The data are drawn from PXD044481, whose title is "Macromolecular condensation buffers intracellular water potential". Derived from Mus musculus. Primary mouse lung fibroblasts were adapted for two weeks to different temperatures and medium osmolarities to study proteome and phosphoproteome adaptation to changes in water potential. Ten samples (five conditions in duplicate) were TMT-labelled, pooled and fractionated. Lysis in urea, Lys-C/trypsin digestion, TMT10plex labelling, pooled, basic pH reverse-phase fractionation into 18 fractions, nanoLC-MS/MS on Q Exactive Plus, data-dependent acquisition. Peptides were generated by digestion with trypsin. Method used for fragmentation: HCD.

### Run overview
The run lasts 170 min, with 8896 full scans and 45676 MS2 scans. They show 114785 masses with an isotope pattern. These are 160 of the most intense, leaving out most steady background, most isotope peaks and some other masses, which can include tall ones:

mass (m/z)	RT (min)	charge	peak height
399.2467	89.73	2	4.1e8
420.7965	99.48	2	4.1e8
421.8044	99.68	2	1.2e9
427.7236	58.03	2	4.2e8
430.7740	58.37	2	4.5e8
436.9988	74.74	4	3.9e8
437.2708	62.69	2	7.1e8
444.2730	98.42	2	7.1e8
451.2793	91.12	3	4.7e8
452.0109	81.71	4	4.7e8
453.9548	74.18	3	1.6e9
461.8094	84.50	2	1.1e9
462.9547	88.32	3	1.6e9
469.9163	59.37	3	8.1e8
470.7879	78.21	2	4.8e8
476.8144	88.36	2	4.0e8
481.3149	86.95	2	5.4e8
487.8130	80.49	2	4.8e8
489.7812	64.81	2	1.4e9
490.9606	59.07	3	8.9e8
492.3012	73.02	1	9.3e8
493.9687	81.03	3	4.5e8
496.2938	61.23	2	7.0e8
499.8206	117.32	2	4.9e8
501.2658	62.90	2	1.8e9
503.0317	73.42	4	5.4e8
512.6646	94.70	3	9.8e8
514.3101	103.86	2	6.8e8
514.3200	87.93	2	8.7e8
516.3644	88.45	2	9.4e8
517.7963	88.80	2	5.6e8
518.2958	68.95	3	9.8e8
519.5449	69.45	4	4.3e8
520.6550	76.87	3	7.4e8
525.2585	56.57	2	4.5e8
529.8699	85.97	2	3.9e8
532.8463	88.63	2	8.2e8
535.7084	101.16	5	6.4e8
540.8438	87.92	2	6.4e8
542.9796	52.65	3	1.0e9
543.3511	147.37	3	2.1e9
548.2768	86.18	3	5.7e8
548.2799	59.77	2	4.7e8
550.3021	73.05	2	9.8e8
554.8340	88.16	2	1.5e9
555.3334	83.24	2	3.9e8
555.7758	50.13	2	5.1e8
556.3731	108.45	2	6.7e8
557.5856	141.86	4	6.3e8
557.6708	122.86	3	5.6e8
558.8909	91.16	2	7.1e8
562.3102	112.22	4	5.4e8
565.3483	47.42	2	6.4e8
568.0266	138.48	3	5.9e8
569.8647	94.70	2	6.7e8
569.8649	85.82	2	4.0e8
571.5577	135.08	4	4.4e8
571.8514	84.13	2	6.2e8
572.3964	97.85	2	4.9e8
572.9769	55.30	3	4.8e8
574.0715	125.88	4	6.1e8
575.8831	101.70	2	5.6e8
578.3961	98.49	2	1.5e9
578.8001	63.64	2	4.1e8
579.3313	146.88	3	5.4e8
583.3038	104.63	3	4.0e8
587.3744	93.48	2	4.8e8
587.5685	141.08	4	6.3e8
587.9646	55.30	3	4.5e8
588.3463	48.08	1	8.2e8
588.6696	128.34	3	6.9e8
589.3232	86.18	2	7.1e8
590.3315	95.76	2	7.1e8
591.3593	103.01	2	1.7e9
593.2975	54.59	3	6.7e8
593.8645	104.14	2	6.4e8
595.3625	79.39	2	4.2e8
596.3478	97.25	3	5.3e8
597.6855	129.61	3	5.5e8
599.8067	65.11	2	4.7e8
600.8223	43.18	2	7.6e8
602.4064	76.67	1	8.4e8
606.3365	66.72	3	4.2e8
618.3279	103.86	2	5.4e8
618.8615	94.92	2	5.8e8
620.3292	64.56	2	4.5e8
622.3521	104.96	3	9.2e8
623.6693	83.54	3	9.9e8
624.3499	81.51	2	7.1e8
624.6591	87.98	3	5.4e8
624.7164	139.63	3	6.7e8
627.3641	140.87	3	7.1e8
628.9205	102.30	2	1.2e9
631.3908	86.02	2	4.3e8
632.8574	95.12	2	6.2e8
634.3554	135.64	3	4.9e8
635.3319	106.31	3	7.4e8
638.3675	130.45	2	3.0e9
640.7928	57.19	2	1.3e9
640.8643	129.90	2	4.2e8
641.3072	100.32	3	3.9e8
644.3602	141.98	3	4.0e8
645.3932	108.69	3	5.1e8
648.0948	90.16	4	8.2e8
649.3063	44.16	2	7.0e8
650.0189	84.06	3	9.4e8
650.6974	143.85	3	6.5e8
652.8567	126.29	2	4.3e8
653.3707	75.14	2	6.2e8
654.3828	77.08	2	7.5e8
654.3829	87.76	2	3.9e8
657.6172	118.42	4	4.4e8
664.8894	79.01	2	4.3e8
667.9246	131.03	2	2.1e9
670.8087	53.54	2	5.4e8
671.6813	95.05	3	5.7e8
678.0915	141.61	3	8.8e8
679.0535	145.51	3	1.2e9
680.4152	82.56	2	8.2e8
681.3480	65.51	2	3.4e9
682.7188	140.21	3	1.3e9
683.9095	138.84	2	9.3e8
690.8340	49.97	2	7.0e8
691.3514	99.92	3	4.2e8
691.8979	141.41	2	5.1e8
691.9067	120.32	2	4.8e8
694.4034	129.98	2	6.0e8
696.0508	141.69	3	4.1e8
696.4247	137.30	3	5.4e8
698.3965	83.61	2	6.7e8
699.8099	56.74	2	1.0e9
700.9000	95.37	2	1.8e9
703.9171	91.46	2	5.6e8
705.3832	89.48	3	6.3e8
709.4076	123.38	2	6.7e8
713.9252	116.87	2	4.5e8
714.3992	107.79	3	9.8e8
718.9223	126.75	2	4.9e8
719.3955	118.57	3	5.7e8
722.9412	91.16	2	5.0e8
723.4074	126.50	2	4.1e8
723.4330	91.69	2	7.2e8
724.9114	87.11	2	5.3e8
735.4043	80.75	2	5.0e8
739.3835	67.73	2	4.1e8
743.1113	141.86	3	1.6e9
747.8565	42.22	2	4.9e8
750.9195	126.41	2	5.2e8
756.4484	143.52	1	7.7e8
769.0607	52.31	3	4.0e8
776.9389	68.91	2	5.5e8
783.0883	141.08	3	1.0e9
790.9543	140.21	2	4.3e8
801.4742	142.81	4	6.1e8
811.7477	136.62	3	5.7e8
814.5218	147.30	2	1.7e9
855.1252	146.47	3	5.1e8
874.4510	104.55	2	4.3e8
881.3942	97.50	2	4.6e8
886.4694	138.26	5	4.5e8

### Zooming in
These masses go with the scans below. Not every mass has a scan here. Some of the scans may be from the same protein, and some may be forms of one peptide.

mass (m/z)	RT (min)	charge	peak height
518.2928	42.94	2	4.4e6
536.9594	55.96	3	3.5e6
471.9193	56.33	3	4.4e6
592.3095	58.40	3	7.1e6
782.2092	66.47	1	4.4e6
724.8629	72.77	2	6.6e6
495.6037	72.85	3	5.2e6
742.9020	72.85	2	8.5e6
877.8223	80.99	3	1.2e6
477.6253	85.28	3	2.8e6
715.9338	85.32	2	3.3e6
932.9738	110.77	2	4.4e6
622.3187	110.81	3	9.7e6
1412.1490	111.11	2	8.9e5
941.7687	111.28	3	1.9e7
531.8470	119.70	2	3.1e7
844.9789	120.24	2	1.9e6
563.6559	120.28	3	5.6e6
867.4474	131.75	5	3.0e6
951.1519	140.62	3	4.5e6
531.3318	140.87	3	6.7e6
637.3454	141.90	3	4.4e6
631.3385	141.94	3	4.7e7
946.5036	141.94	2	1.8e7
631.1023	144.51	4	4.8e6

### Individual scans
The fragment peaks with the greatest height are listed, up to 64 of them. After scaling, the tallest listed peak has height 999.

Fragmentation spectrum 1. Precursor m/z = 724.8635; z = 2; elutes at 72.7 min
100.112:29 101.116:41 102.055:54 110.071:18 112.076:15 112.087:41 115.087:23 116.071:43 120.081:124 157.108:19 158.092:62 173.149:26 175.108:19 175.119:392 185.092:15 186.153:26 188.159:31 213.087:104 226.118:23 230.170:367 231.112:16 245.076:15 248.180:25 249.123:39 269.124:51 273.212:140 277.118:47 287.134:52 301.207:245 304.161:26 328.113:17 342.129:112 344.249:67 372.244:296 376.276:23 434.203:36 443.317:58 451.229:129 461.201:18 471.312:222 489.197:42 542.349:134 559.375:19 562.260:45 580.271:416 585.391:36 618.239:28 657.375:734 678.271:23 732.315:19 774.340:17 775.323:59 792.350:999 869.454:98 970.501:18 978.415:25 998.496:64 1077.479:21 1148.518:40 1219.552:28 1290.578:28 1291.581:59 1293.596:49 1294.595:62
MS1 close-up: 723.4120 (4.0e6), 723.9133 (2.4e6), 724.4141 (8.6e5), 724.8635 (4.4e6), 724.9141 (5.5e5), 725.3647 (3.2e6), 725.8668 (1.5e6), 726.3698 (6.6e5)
Assignments: 175.119 y1, 304.161 y2, 451.229 y3, 580.271 y4, 792.350 y6, 978.415 y8, 1077.479 y9, 1148.518 y10, 301.207 b1, 372.244 b2, 471.312 b3, 542.349 b4, 657.375 b5, 869.454 b7, 998.496 b8, 157.108 y1-H2O, 158.092 y1-NH3, 287.134 y2-NH3, 434.203 y3-NH3, 562.260 y4-H2O, 678.271 y5-NH3, 774.340 y6-H2O, 775.323 y6-NH3, 273.212 a1, 344.249 a2, 443.317 a3, 970.501 a8, 185.092 int(DP-CO), 213.087 int(DP), 245.076 int(DE), 249.123 int(EF-CO), 277.118 int(EF), 328.113 int(DPD), 342.129 int(PDE), 489.197 int(PDEF), 618.239 int(PDEFE), 102.055 imm E, 112.087 imm R-NH3, 120.081 imm F, 230.170 cleaved tag
Peptide call: [TMT6plex]-AAVADPDEFER
Assignment confidence: firm
Not ruled out: -

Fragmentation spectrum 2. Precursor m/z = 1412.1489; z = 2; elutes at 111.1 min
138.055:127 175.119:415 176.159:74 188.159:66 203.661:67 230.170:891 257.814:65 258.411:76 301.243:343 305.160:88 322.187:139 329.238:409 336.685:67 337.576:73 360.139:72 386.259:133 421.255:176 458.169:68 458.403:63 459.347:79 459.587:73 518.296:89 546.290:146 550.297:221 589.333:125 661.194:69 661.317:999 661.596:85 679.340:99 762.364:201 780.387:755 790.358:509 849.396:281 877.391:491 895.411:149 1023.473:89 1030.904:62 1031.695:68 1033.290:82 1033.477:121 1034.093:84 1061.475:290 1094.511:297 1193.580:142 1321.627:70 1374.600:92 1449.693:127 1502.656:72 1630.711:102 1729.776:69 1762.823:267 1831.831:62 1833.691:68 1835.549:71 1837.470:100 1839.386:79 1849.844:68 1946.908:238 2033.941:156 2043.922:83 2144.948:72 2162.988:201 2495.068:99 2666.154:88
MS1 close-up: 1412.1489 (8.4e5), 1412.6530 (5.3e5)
Assignments: 175.119 y1, 322.187 y2, 421.255 y3, 550.297 y4, 679.340 y5, 780.387 y6, 895.411 y7, 1023.473 y8, 1094.511 y9, 1193.580 y10, 1321.627 y11, 1449.693 y12, 1762.823 y15, 1849.844 y16, 1946.908 y17, 2033.941 y18, 2162.988 y19, 2495.068 y22, 329.238 b1, 386.259 b2, 546.290 b3, 661.317 b4, 790.358 b5, 877.391 b6, 1061.475 b8, 1374.600 b11, 1502.656 b12, 1630.711 b13, 1729.776 b14, 2043.922 b17, 2144.948 b18, 305.160 y2-NH3, 1831.831 y16-H2O, 301.243 a1, 518.296 a3, 762.364 a5, 849.396 a6, 1033.477 a8, 360.139 int(TEE), 230.170 cleaved tag
Peptide call: [TMT6plex]-VGC[Carbamidomethyl]DESPSPSEQQVAQDTEEVFR
Assignment confidence: firm
Not ruled out: -

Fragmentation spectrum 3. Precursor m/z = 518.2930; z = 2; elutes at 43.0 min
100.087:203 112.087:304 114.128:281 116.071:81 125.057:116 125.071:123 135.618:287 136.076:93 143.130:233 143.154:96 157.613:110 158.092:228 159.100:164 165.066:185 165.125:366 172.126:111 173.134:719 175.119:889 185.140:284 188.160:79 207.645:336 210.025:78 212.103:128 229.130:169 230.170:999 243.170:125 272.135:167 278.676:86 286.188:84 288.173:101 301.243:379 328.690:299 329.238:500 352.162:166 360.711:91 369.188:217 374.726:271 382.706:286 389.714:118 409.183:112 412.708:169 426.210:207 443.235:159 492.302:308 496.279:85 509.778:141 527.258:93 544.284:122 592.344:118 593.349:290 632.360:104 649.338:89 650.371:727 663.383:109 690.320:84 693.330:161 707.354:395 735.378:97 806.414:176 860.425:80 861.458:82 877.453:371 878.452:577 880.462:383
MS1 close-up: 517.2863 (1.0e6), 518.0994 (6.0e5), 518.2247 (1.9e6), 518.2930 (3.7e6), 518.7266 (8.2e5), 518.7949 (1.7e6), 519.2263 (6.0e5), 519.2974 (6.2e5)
Assignments: 175.119 y1, 443.235 y4, 544.284 y5, 707.354 y6, 329.238 b1, 492.302 b2, 593.349 b3, 650.371 b4, 861.458 b6, 158.092 y1-NH3, 272.135 y2-NH3, 369.188 y3-NH3, 426.210 y4-NH3, 527.258 y5-NH3, 690.320 y6-NH3, 632.360 b4-H2O, 301.243 a1, 509.778 precursor-NH3²⁺, 112.087 imm R-NH3, 136.076 imm Y, 230.170 cleaved tag
Peptide call: [TMT6plex]-VYTGPNR
Assignment confidence: good
Not ruled out: -

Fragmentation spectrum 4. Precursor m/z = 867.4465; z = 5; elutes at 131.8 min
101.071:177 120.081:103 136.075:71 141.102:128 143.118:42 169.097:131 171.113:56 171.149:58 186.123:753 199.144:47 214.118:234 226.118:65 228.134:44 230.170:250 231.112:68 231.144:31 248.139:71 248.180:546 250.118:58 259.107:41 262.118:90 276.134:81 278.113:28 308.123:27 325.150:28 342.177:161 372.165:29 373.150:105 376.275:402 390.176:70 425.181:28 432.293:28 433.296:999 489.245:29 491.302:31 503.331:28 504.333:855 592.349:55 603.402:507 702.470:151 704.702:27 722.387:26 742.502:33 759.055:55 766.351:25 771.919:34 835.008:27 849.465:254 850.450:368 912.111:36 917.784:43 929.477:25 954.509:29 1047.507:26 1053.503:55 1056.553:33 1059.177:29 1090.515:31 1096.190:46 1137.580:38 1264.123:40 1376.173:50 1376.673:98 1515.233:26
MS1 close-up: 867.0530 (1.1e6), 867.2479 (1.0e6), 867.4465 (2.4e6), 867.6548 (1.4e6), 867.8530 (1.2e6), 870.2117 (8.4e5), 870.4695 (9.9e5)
Assignments: none
Peptide call: no reliable match

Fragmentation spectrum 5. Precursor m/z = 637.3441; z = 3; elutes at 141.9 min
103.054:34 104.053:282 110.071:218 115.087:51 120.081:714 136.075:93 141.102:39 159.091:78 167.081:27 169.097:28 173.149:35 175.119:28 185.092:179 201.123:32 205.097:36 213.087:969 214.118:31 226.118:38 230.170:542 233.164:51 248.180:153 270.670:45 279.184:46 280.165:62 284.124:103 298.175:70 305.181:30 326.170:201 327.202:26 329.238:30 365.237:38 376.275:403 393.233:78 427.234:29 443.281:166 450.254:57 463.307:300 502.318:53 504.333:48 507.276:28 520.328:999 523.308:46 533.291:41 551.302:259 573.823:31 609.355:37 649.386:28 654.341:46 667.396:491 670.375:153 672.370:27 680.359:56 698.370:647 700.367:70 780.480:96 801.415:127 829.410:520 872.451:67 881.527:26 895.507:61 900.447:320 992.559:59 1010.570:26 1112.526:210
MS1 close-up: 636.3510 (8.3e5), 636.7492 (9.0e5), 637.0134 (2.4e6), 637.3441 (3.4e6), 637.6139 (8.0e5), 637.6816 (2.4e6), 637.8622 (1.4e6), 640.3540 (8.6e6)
Assignments: 376.275 y1, 463.307 y2, 520.328 y3, 667.396 y4, 780.480 y5, 895.507 y6, 393.233 b1, 450.254 b2, 551.302 b3, 698.370 b4, 829.410 b5, 900.447 b6, 502.318 y3-H2O, 649.386 y4-H2O, 533.291 b3-H2O, 680.359 b4-H2O, 365.237 a1, 523.308 a3, 670.375 a4, 801.415 a5, 872.451 a6, 185.092 int(AP[Oxidation]), 205.097 int(FG), 104.053 imm M, 120.081 imm F, 136.075 imm Y, 230.170 cleaved tag
Peptide call: [TMT6plex]-YGTFMAP[Oxidation]DLFGSK[TMT6plex] isolated at M+2
Assignment confidence: good
Not ruled out: -

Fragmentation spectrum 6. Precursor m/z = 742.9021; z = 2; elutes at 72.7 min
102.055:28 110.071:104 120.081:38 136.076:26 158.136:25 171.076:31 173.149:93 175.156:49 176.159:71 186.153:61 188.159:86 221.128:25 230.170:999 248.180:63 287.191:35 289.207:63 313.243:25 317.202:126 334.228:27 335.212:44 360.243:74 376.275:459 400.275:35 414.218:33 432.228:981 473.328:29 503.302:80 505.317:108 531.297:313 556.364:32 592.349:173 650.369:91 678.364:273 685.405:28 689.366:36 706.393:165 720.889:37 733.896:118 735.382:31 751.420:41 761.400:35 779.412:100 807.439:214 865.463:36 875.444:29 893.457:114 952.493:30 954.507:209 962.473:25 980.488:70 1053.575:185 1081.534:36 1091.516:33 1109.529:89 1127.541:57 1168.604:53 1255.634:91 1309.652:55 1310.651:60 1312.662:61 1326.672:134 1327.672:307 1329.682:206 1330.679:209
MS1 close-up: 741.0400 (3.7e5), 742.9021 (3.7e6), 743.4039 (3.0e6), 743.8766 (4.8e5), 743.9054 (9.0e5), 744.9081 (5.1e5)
Assignments: 376.275 y1, 505.317 y2, 592.349 y3, 706.393 y4, 807.439 y5, 954.507 y6, 1053.575 y7, 1168.604 y8, 317.202 b1, 432.228 b2, 531.297 b3, 678.364 b4, 779.412 b5, 893.457 b6, 980.488 b7, 1109.529 b8, 689.366 y4-NH3, 414.218 b2-H2O, 761.400 b5-H2O, 875.444 b6-H2O, 962.473 b7-H2O, 1091.516 b8-H2O, 289.207 a1, 503.302 a3, 650.369 a4, 751.420 a5, 865.463 a6, 952.493 a7, 1081.534 a8, 733.896 precursor-H2O²⁺, 102.055 imm E, 120.081 imm F, 230.170 cleaved tag
Peptide call: [TMT6plex]-SDVFTNSEK[TMT6plex]
Assignment confidence: firm
Not ruled out: -

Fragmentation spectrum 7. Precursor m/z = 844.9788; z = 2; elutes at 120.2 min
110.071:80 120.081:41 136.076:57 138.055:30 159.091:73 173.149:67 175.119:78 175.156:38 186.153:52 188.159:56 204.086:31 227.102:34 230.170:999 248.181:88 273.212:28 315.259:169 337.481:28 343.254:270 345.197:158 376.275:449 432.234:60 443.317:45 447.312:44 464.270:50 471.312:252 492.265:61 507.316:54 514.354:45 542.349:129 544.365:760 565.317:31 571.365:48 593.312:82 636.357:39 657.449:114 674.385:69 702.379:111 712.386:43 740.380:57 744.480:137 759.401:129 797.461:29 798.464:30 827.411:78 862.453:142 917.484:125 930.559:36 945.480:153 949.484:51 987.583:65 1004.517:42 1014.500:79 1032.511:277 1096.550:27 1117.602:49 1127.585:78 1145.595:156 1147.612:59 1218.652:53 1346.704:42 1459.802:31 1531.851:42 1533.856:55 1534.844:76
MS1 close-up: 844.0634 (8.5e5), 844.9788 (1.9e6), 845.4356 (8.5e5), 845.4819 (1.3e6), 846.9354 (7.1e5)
Assignments: 376.275 y1, 447.312 y2, 544.365 y3, 657.449 y4, 744.480 y5, 930.559 y6, 987.583 y7, 1147.612 y8, 1218.652 y9, 1346.704 y10, 343.254 b1, 471.312 b2, 542.349 b3, 702.379 b4, 759.401 b5, 945.480 b6, 1032.511 b7, 1145.595 b8, 1014.500 b7-H2O, 1127.585 b8-H2O, 315.259 a1, 443.317 a2, 514.354 a3, 674.385 a4, 917.484 a6, 1004.517 a7, 1117.602 a8, 159.091 imm W, 230.170 cleaved tag
Peptide call: [TMT6plex]-LQAC[Carbamidomethyl]GWSLPAK[TMT6plex]
Assignment confidence: firm
Not ruled out: -

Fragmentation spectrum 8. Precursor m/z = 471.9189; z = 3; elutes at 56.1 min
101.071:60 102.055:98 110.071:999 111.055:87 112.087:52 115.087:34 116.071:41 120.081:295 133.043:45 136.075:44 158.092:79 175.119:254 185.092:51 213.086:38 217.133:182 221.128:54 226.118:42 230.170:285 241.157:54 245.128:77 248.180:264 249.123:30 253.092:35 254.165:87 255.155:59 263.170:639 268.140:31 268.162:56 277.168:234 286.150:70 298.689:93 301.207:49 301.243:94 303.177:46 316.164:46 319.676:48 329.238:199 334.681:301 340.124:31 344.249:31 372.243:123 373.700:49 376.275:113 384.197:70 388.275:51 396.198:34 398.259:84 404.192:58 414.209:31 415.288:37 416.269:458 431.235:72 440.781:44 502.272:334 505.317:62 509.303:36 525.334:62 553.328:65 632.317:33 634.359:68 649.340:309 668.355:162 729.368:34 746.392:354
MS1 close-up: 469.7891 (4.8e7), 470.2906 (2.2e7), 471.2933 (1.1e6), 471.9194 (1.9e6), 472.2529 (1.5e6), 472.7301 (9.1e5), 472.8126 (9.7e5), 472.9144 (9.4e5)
Assignments: 175.119 y1, 303.177 y2, 431.235 y3, 502.272 y4, 649.340 y5, 746.392 y6, 373.700 y6²⁺, 329.238 b1, 416.269 b2, 553.328 b3, 277.168 b3²⁺, 668.355 b4, 334.681 b4²⁺, 158.092 y1-NH3, 286.150 y2-NH3, 414.209 y3-NH3, 632.317 y5-NH3, 729.368 y6-NH3, 398.259 b2-H2O, 268.162 b3-H2O²⁺, 301.243 a1, 388.275 a2, 525.334 a3, 185.092 int(DP-CO), 213.086 int(DP), 217.133 int(PF-CO), 245.128 int(PF), 253.092 int(HD), 316.164 int(PFA), 340.124 int(SHD), 101.071 imm Q, 110.071 imm H, 112.087 imm R-NH3, 120.081 imm F, 230.170 cleaved tag
Peptide call: [TMT6plex]-VSHDPFAQQR
Assignment confidence: firm
Not ruled out: -

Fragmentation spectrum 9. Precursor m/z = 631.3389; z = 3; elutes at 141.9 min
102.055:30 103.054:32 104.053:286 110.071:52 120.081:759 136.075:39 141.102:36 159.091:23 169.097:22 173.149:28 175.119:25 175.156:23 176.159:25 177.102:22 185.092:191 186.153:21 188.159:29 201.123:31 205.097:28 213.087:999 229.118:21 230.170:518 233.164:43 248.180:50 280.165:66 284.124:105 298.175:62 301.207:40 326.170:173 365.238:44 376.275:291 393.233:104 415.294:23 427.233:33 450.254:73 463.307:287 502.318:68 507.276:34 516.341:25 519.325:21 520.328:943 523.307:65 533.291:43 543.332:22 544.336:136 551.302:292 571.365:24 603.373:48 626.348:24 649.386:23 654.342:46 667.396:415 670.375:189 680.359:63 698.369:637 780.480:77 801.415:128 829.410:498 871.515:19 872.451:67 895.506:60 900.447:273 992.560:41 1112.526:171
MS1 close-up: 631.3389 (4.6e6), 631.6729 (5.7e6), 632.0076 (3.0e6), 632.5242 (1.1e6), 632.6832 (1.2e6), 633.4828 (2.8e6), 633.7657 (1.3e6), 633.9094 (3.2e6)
Assignments: 376.275 y1, 463.307 y2, 520.328 y3, 667.396 y4, 780.480 y5, 895.506 y6, 992.560 y7, 393.233 b1, 450.254 b2, 551.302 b3, 698.369 b4, 829.410 b5, 900.447 b6, 1112.526 b8, 502.318 y3-H2O, 649.386 y4-H2O, 533.291 b3-H2O, 680.359 b4-H2O, 365.238 a1, 523.307 a3, 670.375 a4, 801.415 a5, 872.451 a6, 141.102 int(AP-CO), 169.097 int(AP), 177.102 int(FG-CO), 185.092 int(PD-CO), 201.123 int(DL-CO), 205.097 int(FG), 213.087 int(PD), 229.118 int(DL), 284.124 int(APD), 326.170 int(PDL), 104.053 imm M, 120.081 imm F, 136.075 imm Y, 230.170 cleaved tag
Peptide call: [TMT6plex]-YGTFMAPDLFGSK[TMT6plex]
Assignment confidence: firm
Not ruled out: -

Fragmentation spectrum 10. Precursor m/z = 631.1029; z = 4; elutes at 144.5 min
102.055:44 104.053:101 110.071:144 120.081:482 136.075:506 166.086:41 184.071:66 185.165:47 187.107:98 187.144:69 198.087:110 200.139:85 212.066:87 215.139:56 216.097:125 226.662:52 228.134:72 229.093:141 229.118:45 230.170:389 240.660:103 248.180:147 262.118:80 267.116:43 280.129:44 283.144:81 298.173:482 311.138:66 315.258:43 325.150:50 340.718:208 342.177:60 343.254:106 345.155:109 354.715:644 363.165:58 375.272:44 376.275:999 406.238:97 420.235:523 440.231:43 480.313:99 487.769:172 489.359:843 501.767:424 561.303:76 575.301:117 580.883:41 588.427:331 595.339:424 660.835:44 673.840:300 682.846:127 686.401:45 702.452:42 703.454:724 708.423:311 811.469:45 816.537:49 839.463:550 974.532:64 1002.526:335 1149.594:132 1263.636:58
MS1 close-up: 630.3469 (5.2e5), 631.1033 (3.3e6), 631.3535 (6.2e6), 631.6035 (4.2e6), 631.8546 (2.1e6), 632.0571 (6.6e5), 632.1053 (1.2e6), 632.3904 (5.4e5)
Assignments: 376.275 y1, 489.359 y2, 588.427 y3, 703.454 y4, 816.537 y5, 343.254 b1, 480.313 b2, 240.660 b2²⁺, 595.339 b3, 298.173 b3²⁺, 708.423 b4, 354.715 b4²⁺, 839.463 b5, 420.235 b5²⁺, 1002.526 b6, 501.767 b6²⁺, 1149.594 b7, 575.301 b7²⁺, 1263.636 b8, 682.846 b9²⁺, 673.840 b9-H2O²⁺, 315.258 a1, 811.469 a5, 974.532 a6, 187.144 int(TL-CO), 198.087 int(NT-H2O), 200.139 int(LN-CO), 215.139 int(TL), 216.097 int(NT), 228.134 int(LN), 229.093 int(NN), 229.118 int(DL), 262.118 int(FN), 283.144 int(YF-CO), 311.138 int(YF), 342.177 int(LNN), 345.155 int(FNT-H2O), 363.165 int(FNT), 104.053 imm M, 110.071 imm H, 120.081 imm F, 136.075 imm Y, 230.170 cleaved tag
Peptide call: [TMT6plex]-LHDLMYFNTLNNIDVIK[TMT6plex]
Assignment confidence: firm
Not ruled out: -

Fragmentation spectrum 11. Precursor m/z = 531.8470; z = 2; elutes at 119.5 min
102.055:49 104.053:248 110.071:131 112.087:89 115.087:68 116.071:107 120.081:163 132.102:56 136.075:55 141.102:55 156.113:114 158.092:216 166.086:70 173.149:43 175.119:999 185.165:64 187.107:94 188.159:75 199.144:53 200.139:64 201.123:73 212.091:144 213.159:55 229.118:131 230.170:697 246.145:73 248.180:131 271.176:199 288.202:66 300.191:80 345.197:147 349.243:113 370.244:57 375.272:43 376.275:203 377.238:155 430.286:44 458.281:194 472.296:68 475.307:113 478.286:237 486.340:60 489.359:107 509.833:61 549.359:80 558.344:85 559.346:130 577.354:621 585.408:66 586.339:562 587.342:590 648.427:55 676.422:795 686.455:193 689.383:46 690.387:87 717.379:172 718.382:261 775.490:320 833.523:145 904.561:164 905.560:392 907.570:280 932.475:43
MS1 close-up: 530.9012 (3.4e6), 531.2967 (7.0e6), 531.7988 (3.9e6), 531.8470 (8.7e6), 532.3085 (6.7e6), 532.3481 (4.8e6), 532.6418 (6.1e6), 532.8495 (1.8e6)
Assignments: 175.119 y1, 288.202 y2, 486.340 y4, 585.408 y5, 686.455 y6, 377.238 b1, 478.286 b2, 577.354 b3, 676.422 b4, 775.490 b5, 158.092 y1-NH3, 271.176 y2-NH3, 370.244 y3-NH3, 559.346 b3-H2O, 349.243 a1, 549.359 a3, 648.427 a4, 185.165 int(VL-CO), 199.144 int(VV), 201.123 int(TV), 213.159 int(VL), 300.191 int(TVV), 112.087 imm R-NH3, 120.081 imm F, 230.170 cleaved tag
Peptide call: [TMT6plex]-FTVVVLR
Assignment confidence: firm
Not ruled out: -

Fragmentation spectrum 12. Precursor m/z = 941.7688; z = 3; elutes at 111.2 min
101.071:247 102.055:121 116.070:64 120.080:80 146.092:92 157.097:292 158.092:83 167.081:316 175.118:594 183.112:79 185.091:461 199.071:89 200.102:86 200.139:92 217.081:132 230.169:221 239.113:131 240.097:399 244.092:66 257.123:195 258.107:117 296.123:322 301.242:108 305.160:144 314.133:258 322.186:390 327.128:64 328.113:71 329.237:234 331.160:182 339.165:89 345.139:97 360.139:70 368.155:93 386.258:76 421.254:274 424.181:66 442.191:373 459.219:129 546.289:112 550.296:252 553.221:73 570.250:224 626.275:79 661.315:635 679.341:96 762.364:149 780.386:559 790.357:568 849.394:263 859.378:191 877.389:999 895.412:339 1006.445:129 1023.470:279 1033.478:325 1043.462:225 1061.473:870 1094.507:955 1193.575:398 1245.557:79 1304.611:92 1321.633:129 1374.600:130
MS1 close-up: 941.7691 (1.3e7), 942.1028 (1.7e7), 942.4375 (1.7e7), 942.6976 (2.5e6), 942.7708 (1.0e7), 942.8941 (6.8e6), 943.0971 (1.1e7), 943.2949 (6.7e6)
Same neutral mass as scan 2, in a different charge state and at about the same time. Recurring here: scan 2's y4, y5, y6, y7, y8, y9, y10 and y11.
Assignments: 175.118 y1, 322.186 y2, 421.254 y3, 550.296 y4, 679.341 y5, 780.386 y6, 895.412 y7, 1023.470 y8, 1094.507 y9, 1193.575 y10, 1321.633 y11, 329.237 b1, 386.258 b2, 546.289 b3, 661.315 b4, 790.357 b5, 877.389 b6, 1061.473 b8, 1245.557 b10, 1374.600 b11, 158.092 y1-NH3, 305.160 y2-NH3, 1006.445 y8-NH3, 1304.611 y11-NH3, 859.378 b6-H2O, 1043.462 b8-H2O, 301.242 a1, 762.364 a5, 849.394 a6, 1033.478 a8, 157.097 int(SP-CO), 167.081 int(SP-H2O), 185.091 int(SP), 199.071 int(ES-H2O), 200.102 int(AQ), 217.081 int(ES), 240.097 int(EQ-H2O), 244.092 int(QD), 257.123 int(QQ), 258.107 int(EQ), 296.123 int(ESP-H2O), 314.133 int(ESP), 327.128 int(SEQ-H2O), 345.139 int(SEQ), 360.139 int(TEE), 442.191 int(PSEQ), 570.250 int(PSEQQ), 626.275 int(PSPSEQ), 101.071 imm Q, 102.055 imm E, 120.080 imm F, 230.169 cleaved tag
Peptide call: [TMT6plex]-VGC[Carbamidomethyl]DESPSPSEQQVAQDTEEVFR
Assignment confidence: firm
Not ruled out: -

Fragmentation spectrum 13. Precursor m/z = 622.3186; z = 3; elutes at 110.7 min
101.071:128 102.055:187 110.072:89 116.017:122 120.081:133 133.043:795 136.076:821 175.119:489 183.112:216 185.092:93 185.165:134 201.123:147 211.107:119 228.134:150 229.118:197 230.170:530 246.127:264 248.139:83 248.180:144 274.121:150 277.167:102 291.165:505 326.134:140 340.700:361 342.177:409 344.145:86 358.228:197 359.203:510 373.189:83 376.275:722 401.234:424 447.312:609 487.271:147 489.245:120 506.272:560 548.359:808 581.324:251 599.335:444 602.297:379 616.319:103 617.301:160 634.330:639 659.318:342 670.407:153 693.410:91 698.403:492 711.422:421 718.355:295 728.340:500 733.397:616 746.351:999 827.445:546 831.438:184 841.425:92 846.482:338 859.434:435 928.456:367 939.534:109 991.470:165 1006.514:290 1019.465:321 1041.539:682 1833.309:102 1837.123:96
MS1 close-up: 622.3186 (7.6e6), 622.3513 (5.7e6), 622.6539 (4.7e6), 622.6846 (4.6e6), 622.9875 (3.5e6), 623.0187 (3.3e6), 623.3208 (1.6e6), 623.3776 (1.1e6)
Assignments: 175.119 y1, 359.203 y3, 506.272 y4, 634.330 y5, 733.397 y6, 846.482 y7, 1006.514 y8, 358.228 b1, 487.271 b2, 602.297 b3, 659.318 b4, 746.351 b5, 859.434 b6, 1019.465 b7, 342.177 y3-NH3, 489.245 y4-NH3, 617.301 y5-NH3, 728.340 b5-H2O, 841.425 b6-H2O, 718.355 a5, 831.438 a6, 991.470 a7, 616.319 precursor-H2O³⁺, 373.189 int(C[Carbamidomethyl]LV), 101.071 imm Q, 102.055 imm E, 120.081 imm F, 133.043 imm C(cam), 230.170 cleaved tag
Peptide call: [TMT6plex]-QEDGSLC[Carbamidomethyl]LVQFPSR
Assignment confidence: firm
Not ruled out: -
Probable second peptide in the scan: [TMT6plex]-GNPTVEVDLYTAK[TMT6plex], charge 3, m/z 622.35; its peaks: 376.275 y1, 401.234 b2, 447.312 y2, 548.359 y3, 599.335 b4, 698.403 b5, 711.422 y4, 827.445 b6, 939.534 y6, 1041.539 b8

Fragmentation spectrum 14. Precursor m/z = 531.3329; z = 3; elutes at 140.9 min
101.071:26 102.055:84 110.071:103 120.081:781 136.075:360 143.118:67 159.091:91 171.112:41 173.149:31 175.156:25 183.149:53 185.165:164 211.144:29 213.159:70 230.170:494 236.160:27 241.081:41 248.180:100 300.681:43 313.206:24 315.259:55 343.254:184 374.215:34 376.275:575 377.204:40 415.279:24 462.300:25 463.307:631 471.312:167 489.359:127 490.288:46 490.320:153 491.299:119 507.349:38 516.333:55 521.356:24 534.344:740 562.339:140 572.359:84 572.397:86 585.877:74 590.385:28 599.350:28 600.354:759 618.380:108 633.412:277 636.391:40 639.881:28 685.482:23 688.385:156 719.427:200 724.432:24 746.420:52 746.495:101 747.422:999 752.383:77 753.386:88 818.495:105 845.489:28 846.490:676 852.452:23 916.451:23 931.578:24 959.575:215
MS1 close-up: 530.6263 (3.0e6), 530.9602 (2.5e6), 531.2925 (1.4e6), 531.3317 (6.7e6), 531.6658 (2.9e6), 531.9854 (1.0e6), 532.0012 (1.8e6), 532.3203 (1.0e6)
Assignments: 376.275 y1, 463.307 y2, 534.344 y3, 633.412 y4, 746.495 y5, 343.254 b1, 471.312 b2, 600.354 b3, 747.422 b4, 846.490 b5, 959.575 b6, 516.333 y3-H2O, 315.259 a1, 572.359 a3, 719.427 a4, 818.495 a5, 931.578 a6, 143.118 int(VA-CO), 171.112 int(VA), 185.165 int(VL-CO), 213.159 int(VL), 101.071 imm Q, 102.055 imm E, 120.081 imm F, 230.170 cleaved tag
Peptide call: [TMT6plex]-LQEFVLVASK[TMT6plex]
Assignment confidence: firm
Not ruled out: -

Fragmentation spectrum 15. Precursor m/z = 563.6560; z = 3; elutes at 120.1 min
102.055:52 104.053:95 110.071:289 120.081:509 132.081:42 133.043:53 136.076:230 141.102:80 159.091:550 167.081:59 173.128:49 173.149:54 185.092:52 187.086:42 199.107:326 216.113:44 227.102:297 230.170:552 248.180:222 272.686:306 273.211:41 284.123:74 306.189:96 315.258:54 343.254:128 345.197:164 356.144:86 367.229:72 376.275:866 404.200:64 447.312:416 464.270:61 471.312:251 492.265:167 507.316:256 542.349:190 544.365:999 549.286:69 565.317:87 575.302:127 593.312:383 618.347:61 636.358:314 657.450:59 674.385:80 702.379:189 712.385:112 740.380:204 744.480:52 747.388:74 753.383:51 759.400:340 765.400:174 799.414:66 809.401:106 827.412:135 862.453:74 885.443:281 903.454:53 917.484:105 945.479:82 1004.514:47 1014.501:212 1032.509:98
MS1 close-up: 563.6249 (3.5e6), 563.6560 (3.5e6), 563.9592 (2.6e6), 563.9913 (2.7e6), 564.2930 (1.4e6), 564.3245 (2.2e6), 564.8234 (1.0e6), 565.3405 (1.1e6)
Same neutral mass as scan 7, in a different charge state and at about the same time. Recurring here: scan 7's b5, b6, b7, y1, y2, y3, y4 and y5.
Assignments: 376.275 y1, 447.312 y2, 544.365 y3, 272.686 y3²⁺, 657.450 y4, 744.480 y5, 343.254 b1, 471.312 b2, 542.349 b3, 702.379 b4, 759.400 b5, 945.479 b6, 1032.509 b7, 1014.501 b7-H2O, 315.258 a1, 674.385 a4, 917.484 a6, 1004.514 a7, 133.043 imm C(cam), 159.091 imm W, 230.170 cleaved tag
Peptide call: [TMT6plex]-LQAC[Carbamidomethyl]GWSLPAK[TMT6plex]
Assignment confidence: firm
Not ruled out: -

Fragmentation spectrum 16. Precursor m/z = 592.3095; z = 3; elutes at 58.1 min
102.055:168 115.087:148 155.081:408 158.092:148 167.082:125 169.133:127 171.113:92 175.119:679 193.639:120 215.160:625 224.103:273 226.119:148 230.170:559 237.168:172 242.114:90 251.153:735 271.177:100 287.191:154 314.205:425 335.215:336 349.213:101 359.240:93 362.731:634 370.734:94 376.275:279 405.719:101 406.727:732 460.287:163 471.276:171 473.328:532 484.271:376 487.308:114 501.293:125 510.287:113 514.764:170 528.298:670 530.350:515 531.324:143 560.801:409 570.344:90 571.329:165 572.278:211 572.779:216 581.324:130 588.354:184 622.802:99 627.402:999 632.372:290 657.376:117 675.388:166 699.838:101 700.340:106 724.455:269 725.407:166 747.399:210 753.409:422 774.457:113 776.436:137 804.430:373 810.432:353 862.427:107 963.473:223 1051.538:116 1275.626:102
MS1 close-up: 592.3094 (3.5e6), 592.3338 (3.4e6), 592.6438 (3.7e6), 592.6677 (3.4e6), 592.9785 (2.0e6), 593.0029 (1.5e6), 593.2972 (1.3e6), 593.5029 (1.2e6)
Assignments: 175.119 y1, 359.240 y3, 460.287 y4, 531.324 y5, 632.372 y6, 747.399 y7, 862.427 y8, 963.473 y9, 193.639 b1²⁺, 501.293 b2, 251.153 b2²⁺, 349.213 b4²⁺, 406.727 b5²⁺, 514.764 b7²⁺, 572.278 b8²⁺, 622.802 b9²⁺, 158.092 y1-NH3, 271.177 y2-NH3, 484.271 b2-NH3, 581.324 b3-NH3, 699.838 b11-H2O²⁺, 230.170 cleaved tag, 572.779 b8²⁺+i, 700.340 b11-H2O²⁺+i
Peptide call: [TMT6plex]-RDPVDTDDTATALR
Assignment confidence: firm
Not ruled out: -
Probable second peptide in the scan: [TMT6plex]-GPSGPQGPSGPPGPK[TMT6plex], charge 3, m/z 592.33; its peaks: 376.275 y1, 471.276 b3, 473.328 y2, 528.298 b4, 530.350 y3, 627.402 y4, 724.455 y5, 753.409 b6, 810.432 b7, 1051.538 b10

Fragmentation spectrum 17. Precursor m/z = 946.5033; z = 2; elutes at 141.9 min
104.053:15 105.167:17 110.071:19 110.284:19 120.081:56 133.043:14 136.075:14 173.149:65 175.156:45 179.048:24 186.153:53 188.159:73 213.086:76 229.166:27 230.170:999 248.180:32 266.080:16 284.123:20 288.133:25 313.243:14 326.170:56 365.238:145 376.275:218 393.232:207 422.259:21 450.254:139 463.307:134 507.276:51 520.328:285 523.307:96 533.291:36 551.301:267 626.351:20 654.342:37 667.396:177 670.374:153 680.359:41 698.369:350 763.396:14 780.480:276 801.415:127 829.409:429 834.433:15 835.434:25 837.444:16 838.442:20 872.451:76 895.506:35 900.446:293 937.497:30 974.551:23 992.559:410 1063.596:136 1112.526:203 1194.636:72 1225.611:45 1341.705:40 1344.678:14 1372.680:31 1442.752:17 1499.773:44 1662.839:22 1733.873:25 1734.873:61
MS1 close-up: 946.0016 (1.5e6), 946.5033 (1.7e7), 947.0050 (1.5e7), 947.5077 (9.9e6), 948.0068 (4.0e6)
The same neutral mass as scan 9, at another charge and at about the same time. The peaks in common include that scan's b8, y1, y2, y3, y4, y5, y6 and y7.
Assignments: 376.275 y1, 463.307 y2, 520.328 y3, 667.396 y4, 780.480 y5, 895.506 y6, 992.559 y7, 1063.596 y8, 1194.636 y9, 1341.705 y10, 1442.752 y11, 1499.773 y12, 393.232 b1, 450.254 b2, 551.301 b3, 698.369 b4, 829.409 b5, 900.446 b6, 1112.526 b8, 1225.611 b9, 1372.680 b10, 974.551 y7-H2O, 533.291 b3-H2O, 680.359 b4-H2O, 365.238 a1, 422.259 a2, 523.307 a3, 670.374 a4, 801.415 a5, 872.451 a6, 1344.678 a10, 937.497 precursor-H2O²⁺, 213.086 int(PD), 284.123 int(APD), 326.170 int(PDL), 104.053 imm M, 120.081 imm F, 136.075 imm Y, 230.170 cleaved tag
Peptide call: [TMT6plex]-YGTFMAPDLFGSK[TMT6plex]
Assignment confidence: firm
Not ruled out: -

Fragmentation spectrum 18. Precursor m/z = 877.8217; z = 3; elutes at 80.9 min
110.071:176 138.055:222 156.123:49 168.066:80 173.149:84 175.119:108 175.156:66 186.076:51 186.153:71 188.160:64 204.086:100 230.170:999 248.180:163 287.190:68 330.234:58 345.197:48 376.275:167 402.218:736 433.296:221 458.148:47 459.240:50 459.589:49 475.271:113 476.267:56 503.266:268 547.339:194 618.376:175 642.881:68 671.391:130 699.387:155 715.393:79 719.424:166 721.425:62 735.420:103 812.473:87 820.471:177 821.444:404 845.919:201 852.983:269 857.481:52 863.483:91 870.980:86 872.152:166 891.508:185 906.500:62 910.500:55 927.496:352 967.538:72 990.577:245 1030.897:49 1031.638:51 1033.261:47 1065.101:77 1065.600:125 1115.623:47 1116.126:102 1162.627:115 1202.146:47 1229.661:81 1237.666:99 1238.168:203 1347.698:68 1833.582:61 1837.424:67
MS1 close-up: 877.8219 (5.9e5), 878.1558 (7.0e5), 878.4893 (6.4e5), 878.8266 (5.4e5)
Assignments: 376.275 y1, 433.296 y2, 547.339 y3, 618.376 y4, 719.424 y5, 820.471 y6, 891.508 y7, 990.577 y8, 1162.627 y10, 1347.698 y12, 852.983 y13²⁺, 910.500 y14²⁺, 1065.101 y17²⁺, 1115.623 y18²⁺, 287.190 b1, 402.218 b2, 503.266 b3, 699.387 b5, 812.473 b6, 927.496 b7, 642.881 b8²⁺, 671.391 b9²⁺, 735.420 b10²⁺, 821.444 b12²⁺, 870.980 b13²⁺, 906.500 b14²⁺, 475.271 a3, 872.152 precursor-NH3³⁺, 230.170 cleaved tag, 1065.600 y17²⁺+i, 1116.126 y18²⁺+i
Peptide call: [TMT6plex]-GDTPVLDK[TMT6plex]GQGDVATTANGK[TMT6plex]
Assignment confidence: firm
Not ruled out: -

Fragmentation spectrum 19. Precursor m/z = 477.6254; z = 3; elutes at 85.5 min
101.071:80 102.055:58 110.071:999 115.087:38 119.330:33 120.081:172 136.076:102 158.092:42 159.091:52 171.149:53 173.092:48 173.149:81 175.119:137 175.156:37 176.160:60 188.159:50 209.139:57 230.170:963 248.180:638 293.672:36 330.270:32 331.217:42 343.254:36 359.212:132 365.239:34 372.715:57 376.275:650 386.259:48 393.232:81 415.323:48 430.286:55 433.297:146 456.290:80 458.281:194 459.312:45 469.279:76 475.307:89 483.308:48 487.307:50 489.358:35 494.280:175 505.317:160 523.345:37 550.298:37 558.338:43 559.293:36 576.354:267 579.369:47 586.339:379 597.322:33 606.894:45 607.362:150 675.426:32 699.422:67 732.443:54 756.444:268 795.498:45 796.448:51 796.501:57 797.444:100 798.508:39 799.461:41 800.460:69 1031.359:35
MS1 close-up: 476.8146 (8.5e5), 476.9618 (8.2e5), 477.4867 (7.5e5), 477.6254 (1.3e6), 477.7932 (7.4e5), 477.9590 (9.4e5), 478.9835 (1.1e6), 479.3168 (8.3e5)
Assignments: 376.275 y1, 505.317 y2, 576.354 y3, 675.426 y4, 732.443 y5, 359.212 b1, 458.281 b2, 586.339 b3, 699.422 b4, 756.444 b5, 487.307 y2-H2O, 331.217 a1, 430.286 a2, 558.338 a3, 101.071 imm Q, 102.055 imm E, 230.170 cleaved tag
Peptide call: [TMT6plex]-EVQLGVAEK[TMT6plex]
Assignment confidence: firm
Not ruled out: -

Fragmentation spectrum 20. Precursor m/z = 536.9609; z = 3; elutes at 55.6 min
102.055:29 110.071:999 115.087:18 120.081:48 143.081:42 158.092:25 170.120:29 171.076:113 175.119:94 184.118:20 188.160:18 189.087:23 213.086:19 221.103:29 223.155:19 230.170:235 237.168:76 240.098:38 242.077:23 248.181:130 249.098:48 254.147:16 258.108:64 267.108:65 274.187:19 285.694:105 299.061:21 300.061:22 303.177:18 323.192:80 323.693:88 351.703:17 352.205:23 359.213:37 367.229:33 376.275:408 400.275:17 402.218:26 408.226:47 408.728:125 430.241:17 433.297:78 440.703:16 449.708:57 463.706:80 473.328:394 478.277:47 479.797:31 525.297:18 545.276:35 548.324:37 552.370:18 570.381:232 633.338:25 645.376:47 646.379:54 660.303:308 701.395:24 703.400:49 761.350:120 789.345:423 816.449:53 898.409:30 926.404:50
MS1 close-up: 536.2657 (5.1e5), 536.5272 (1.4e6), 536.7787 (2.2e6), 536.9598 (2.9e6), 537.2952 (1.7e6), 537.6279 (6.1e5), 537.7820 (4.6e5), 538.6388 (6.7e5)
Assignments: 376.275 y1, 473.328 y2, 237.168 y2²⁺, 570.381 y3, 285.694 y3²⁺, 359.213 b1, 545.276 b3, 660.303 b4, 789.345 b5, 926.404 b6, 463.706 b6²⁺, 552.370 y3-H2O, 761.350 a5, 898.409 a6, 249.098 int(EH-H2O), 267.108 int(EH), 102.055 imm E, 110.071 imm H, 230.170 cleaved tag
Peptide call: [TMT6plex]-EGEDEHLPPK[TMT6plex]
Assignment confidence: firm
Not ruled out: -

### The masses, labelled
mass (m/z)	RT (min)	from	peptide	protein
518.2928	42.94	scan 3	[TMT6plex]-VYTGPNR	Ripk1
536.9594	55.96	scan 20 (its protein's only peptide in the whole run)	[TMT6plex]-EGEDEHLPPK[TMT6plex]	Clmp (rests on one peptide)
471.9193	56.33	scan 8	[TMT6plex]-VSHDPFAQQR	Ripk1
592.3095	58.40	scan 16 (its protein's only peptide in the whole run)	[TMT6plex]-RDPVDTDDTATALR	Nudt7 (rests on one peptide)
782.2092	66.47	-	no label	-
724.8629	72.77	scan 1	[TMT6plex]-AAVADPDEFER	Pla2g4a
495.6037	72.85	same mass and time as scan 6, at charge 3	[TMT6plex]-SDVFTNSEK[TMT6plex]	Exoc5
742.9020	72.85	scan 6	[TMT6plex]-SDVFTNSEK[TMT6plex]	Exoc5
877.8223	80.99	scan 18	[TMT6plex]-GDTPVLDK[TMT6plex]GQGDVATTANGK[TMT6plex]	Mapk8ip3
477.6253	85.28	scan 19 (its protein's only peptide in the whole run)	[TMT6plex]-EVQLGVAEK[TMT6plex]	Rbmx2 (rests on one peptide)
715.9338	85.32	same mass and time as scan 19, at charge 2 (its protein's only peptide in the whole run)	[TMT6plex]-EVQLGVAEK[TMT6plex]	Rbmx2 (rests on one peptide)
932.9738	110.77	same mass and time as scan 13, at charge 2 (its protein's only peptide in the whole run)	[TMT6plex]-QEDGSLC[Carbamidomethyl]LVQFPSR	Srp19 (rests on one peptide)
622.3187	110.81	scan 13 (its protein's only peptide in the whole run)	[TMT6plex]-QEDGSLC[Carbamidomethyl]LVQFPSR	Srp19 (rests on one peptide)
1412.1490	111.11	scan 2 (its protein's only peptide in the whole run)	[TMT6plex]-VGC[Carbamidomethyl]DESPSPSEQQVAQDTEEVFR	Bak1 (rests on one peptide)
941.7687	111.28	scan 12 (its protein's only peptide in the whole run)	[TMT6plex]-VGC[Carbamidomethyl]DESPSPSEQQVAQDTEEVFR	Bak1 (rests on one peptide)
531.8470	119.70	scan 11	[TMT6plex]-FTVVVLR	Pla2g4a
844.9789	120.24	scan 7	[TMT6plex]-LQAC[Carbamidomethyl]GWSLPAK[TMT6plex]	Mapk8ip3
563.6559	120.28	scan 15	[TMT6plex]-LQAC[Carbamidomethyl]GWSLPAK[TMT6plex]	Mapk8ip3
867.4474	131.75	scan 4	no label	-
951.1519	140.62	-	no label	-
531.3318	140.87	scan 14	[TMT6plex]-LQEFVLVASK[TMT6plex]	Usp19
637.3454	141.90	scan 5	[TMT6plex]-YGTFMAP[Oxidation]DLFGSK[TMT6plex] isolated at M+2	Pla2g4a
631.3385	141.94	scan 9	[TMT6plex]-YGTFMAPDLFGSK[TMT6plex]	Pla2g4a
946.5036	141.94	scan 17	[TMT6plex]-YGTFMAPDLFGSK[TMT6plex]	Pla2g4a
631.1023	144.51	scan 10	[TMT6plex]-LHDLMYFNTLNNIDVIK[TMT6plex]	Pla2g4a

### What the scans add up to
- Scans 1, 5, 9, 10, 11 and 17: 4 peptides of Cytosolic phospholipase A2 (Pla2g4a, P47713). These scans cover residues 20-26, 359-371, 522-532 and 692-708 of its 748 residues.
- Scans 3 and 8: 2 peptides of Receptor-interacting serine/threonine-protein kinase 1 (Ripk1, Q60855). These scans cover residues 47-53 and 414-423 of its 656 residues.
- Scans 7, 15 and 18: 2 peptides of C-Jun-amino-terminal kinase-interacting protein 3 (Mapk8ip3, Q9ESN9). These scans cover residues 662-672 and 867-886 of its 1337 residues.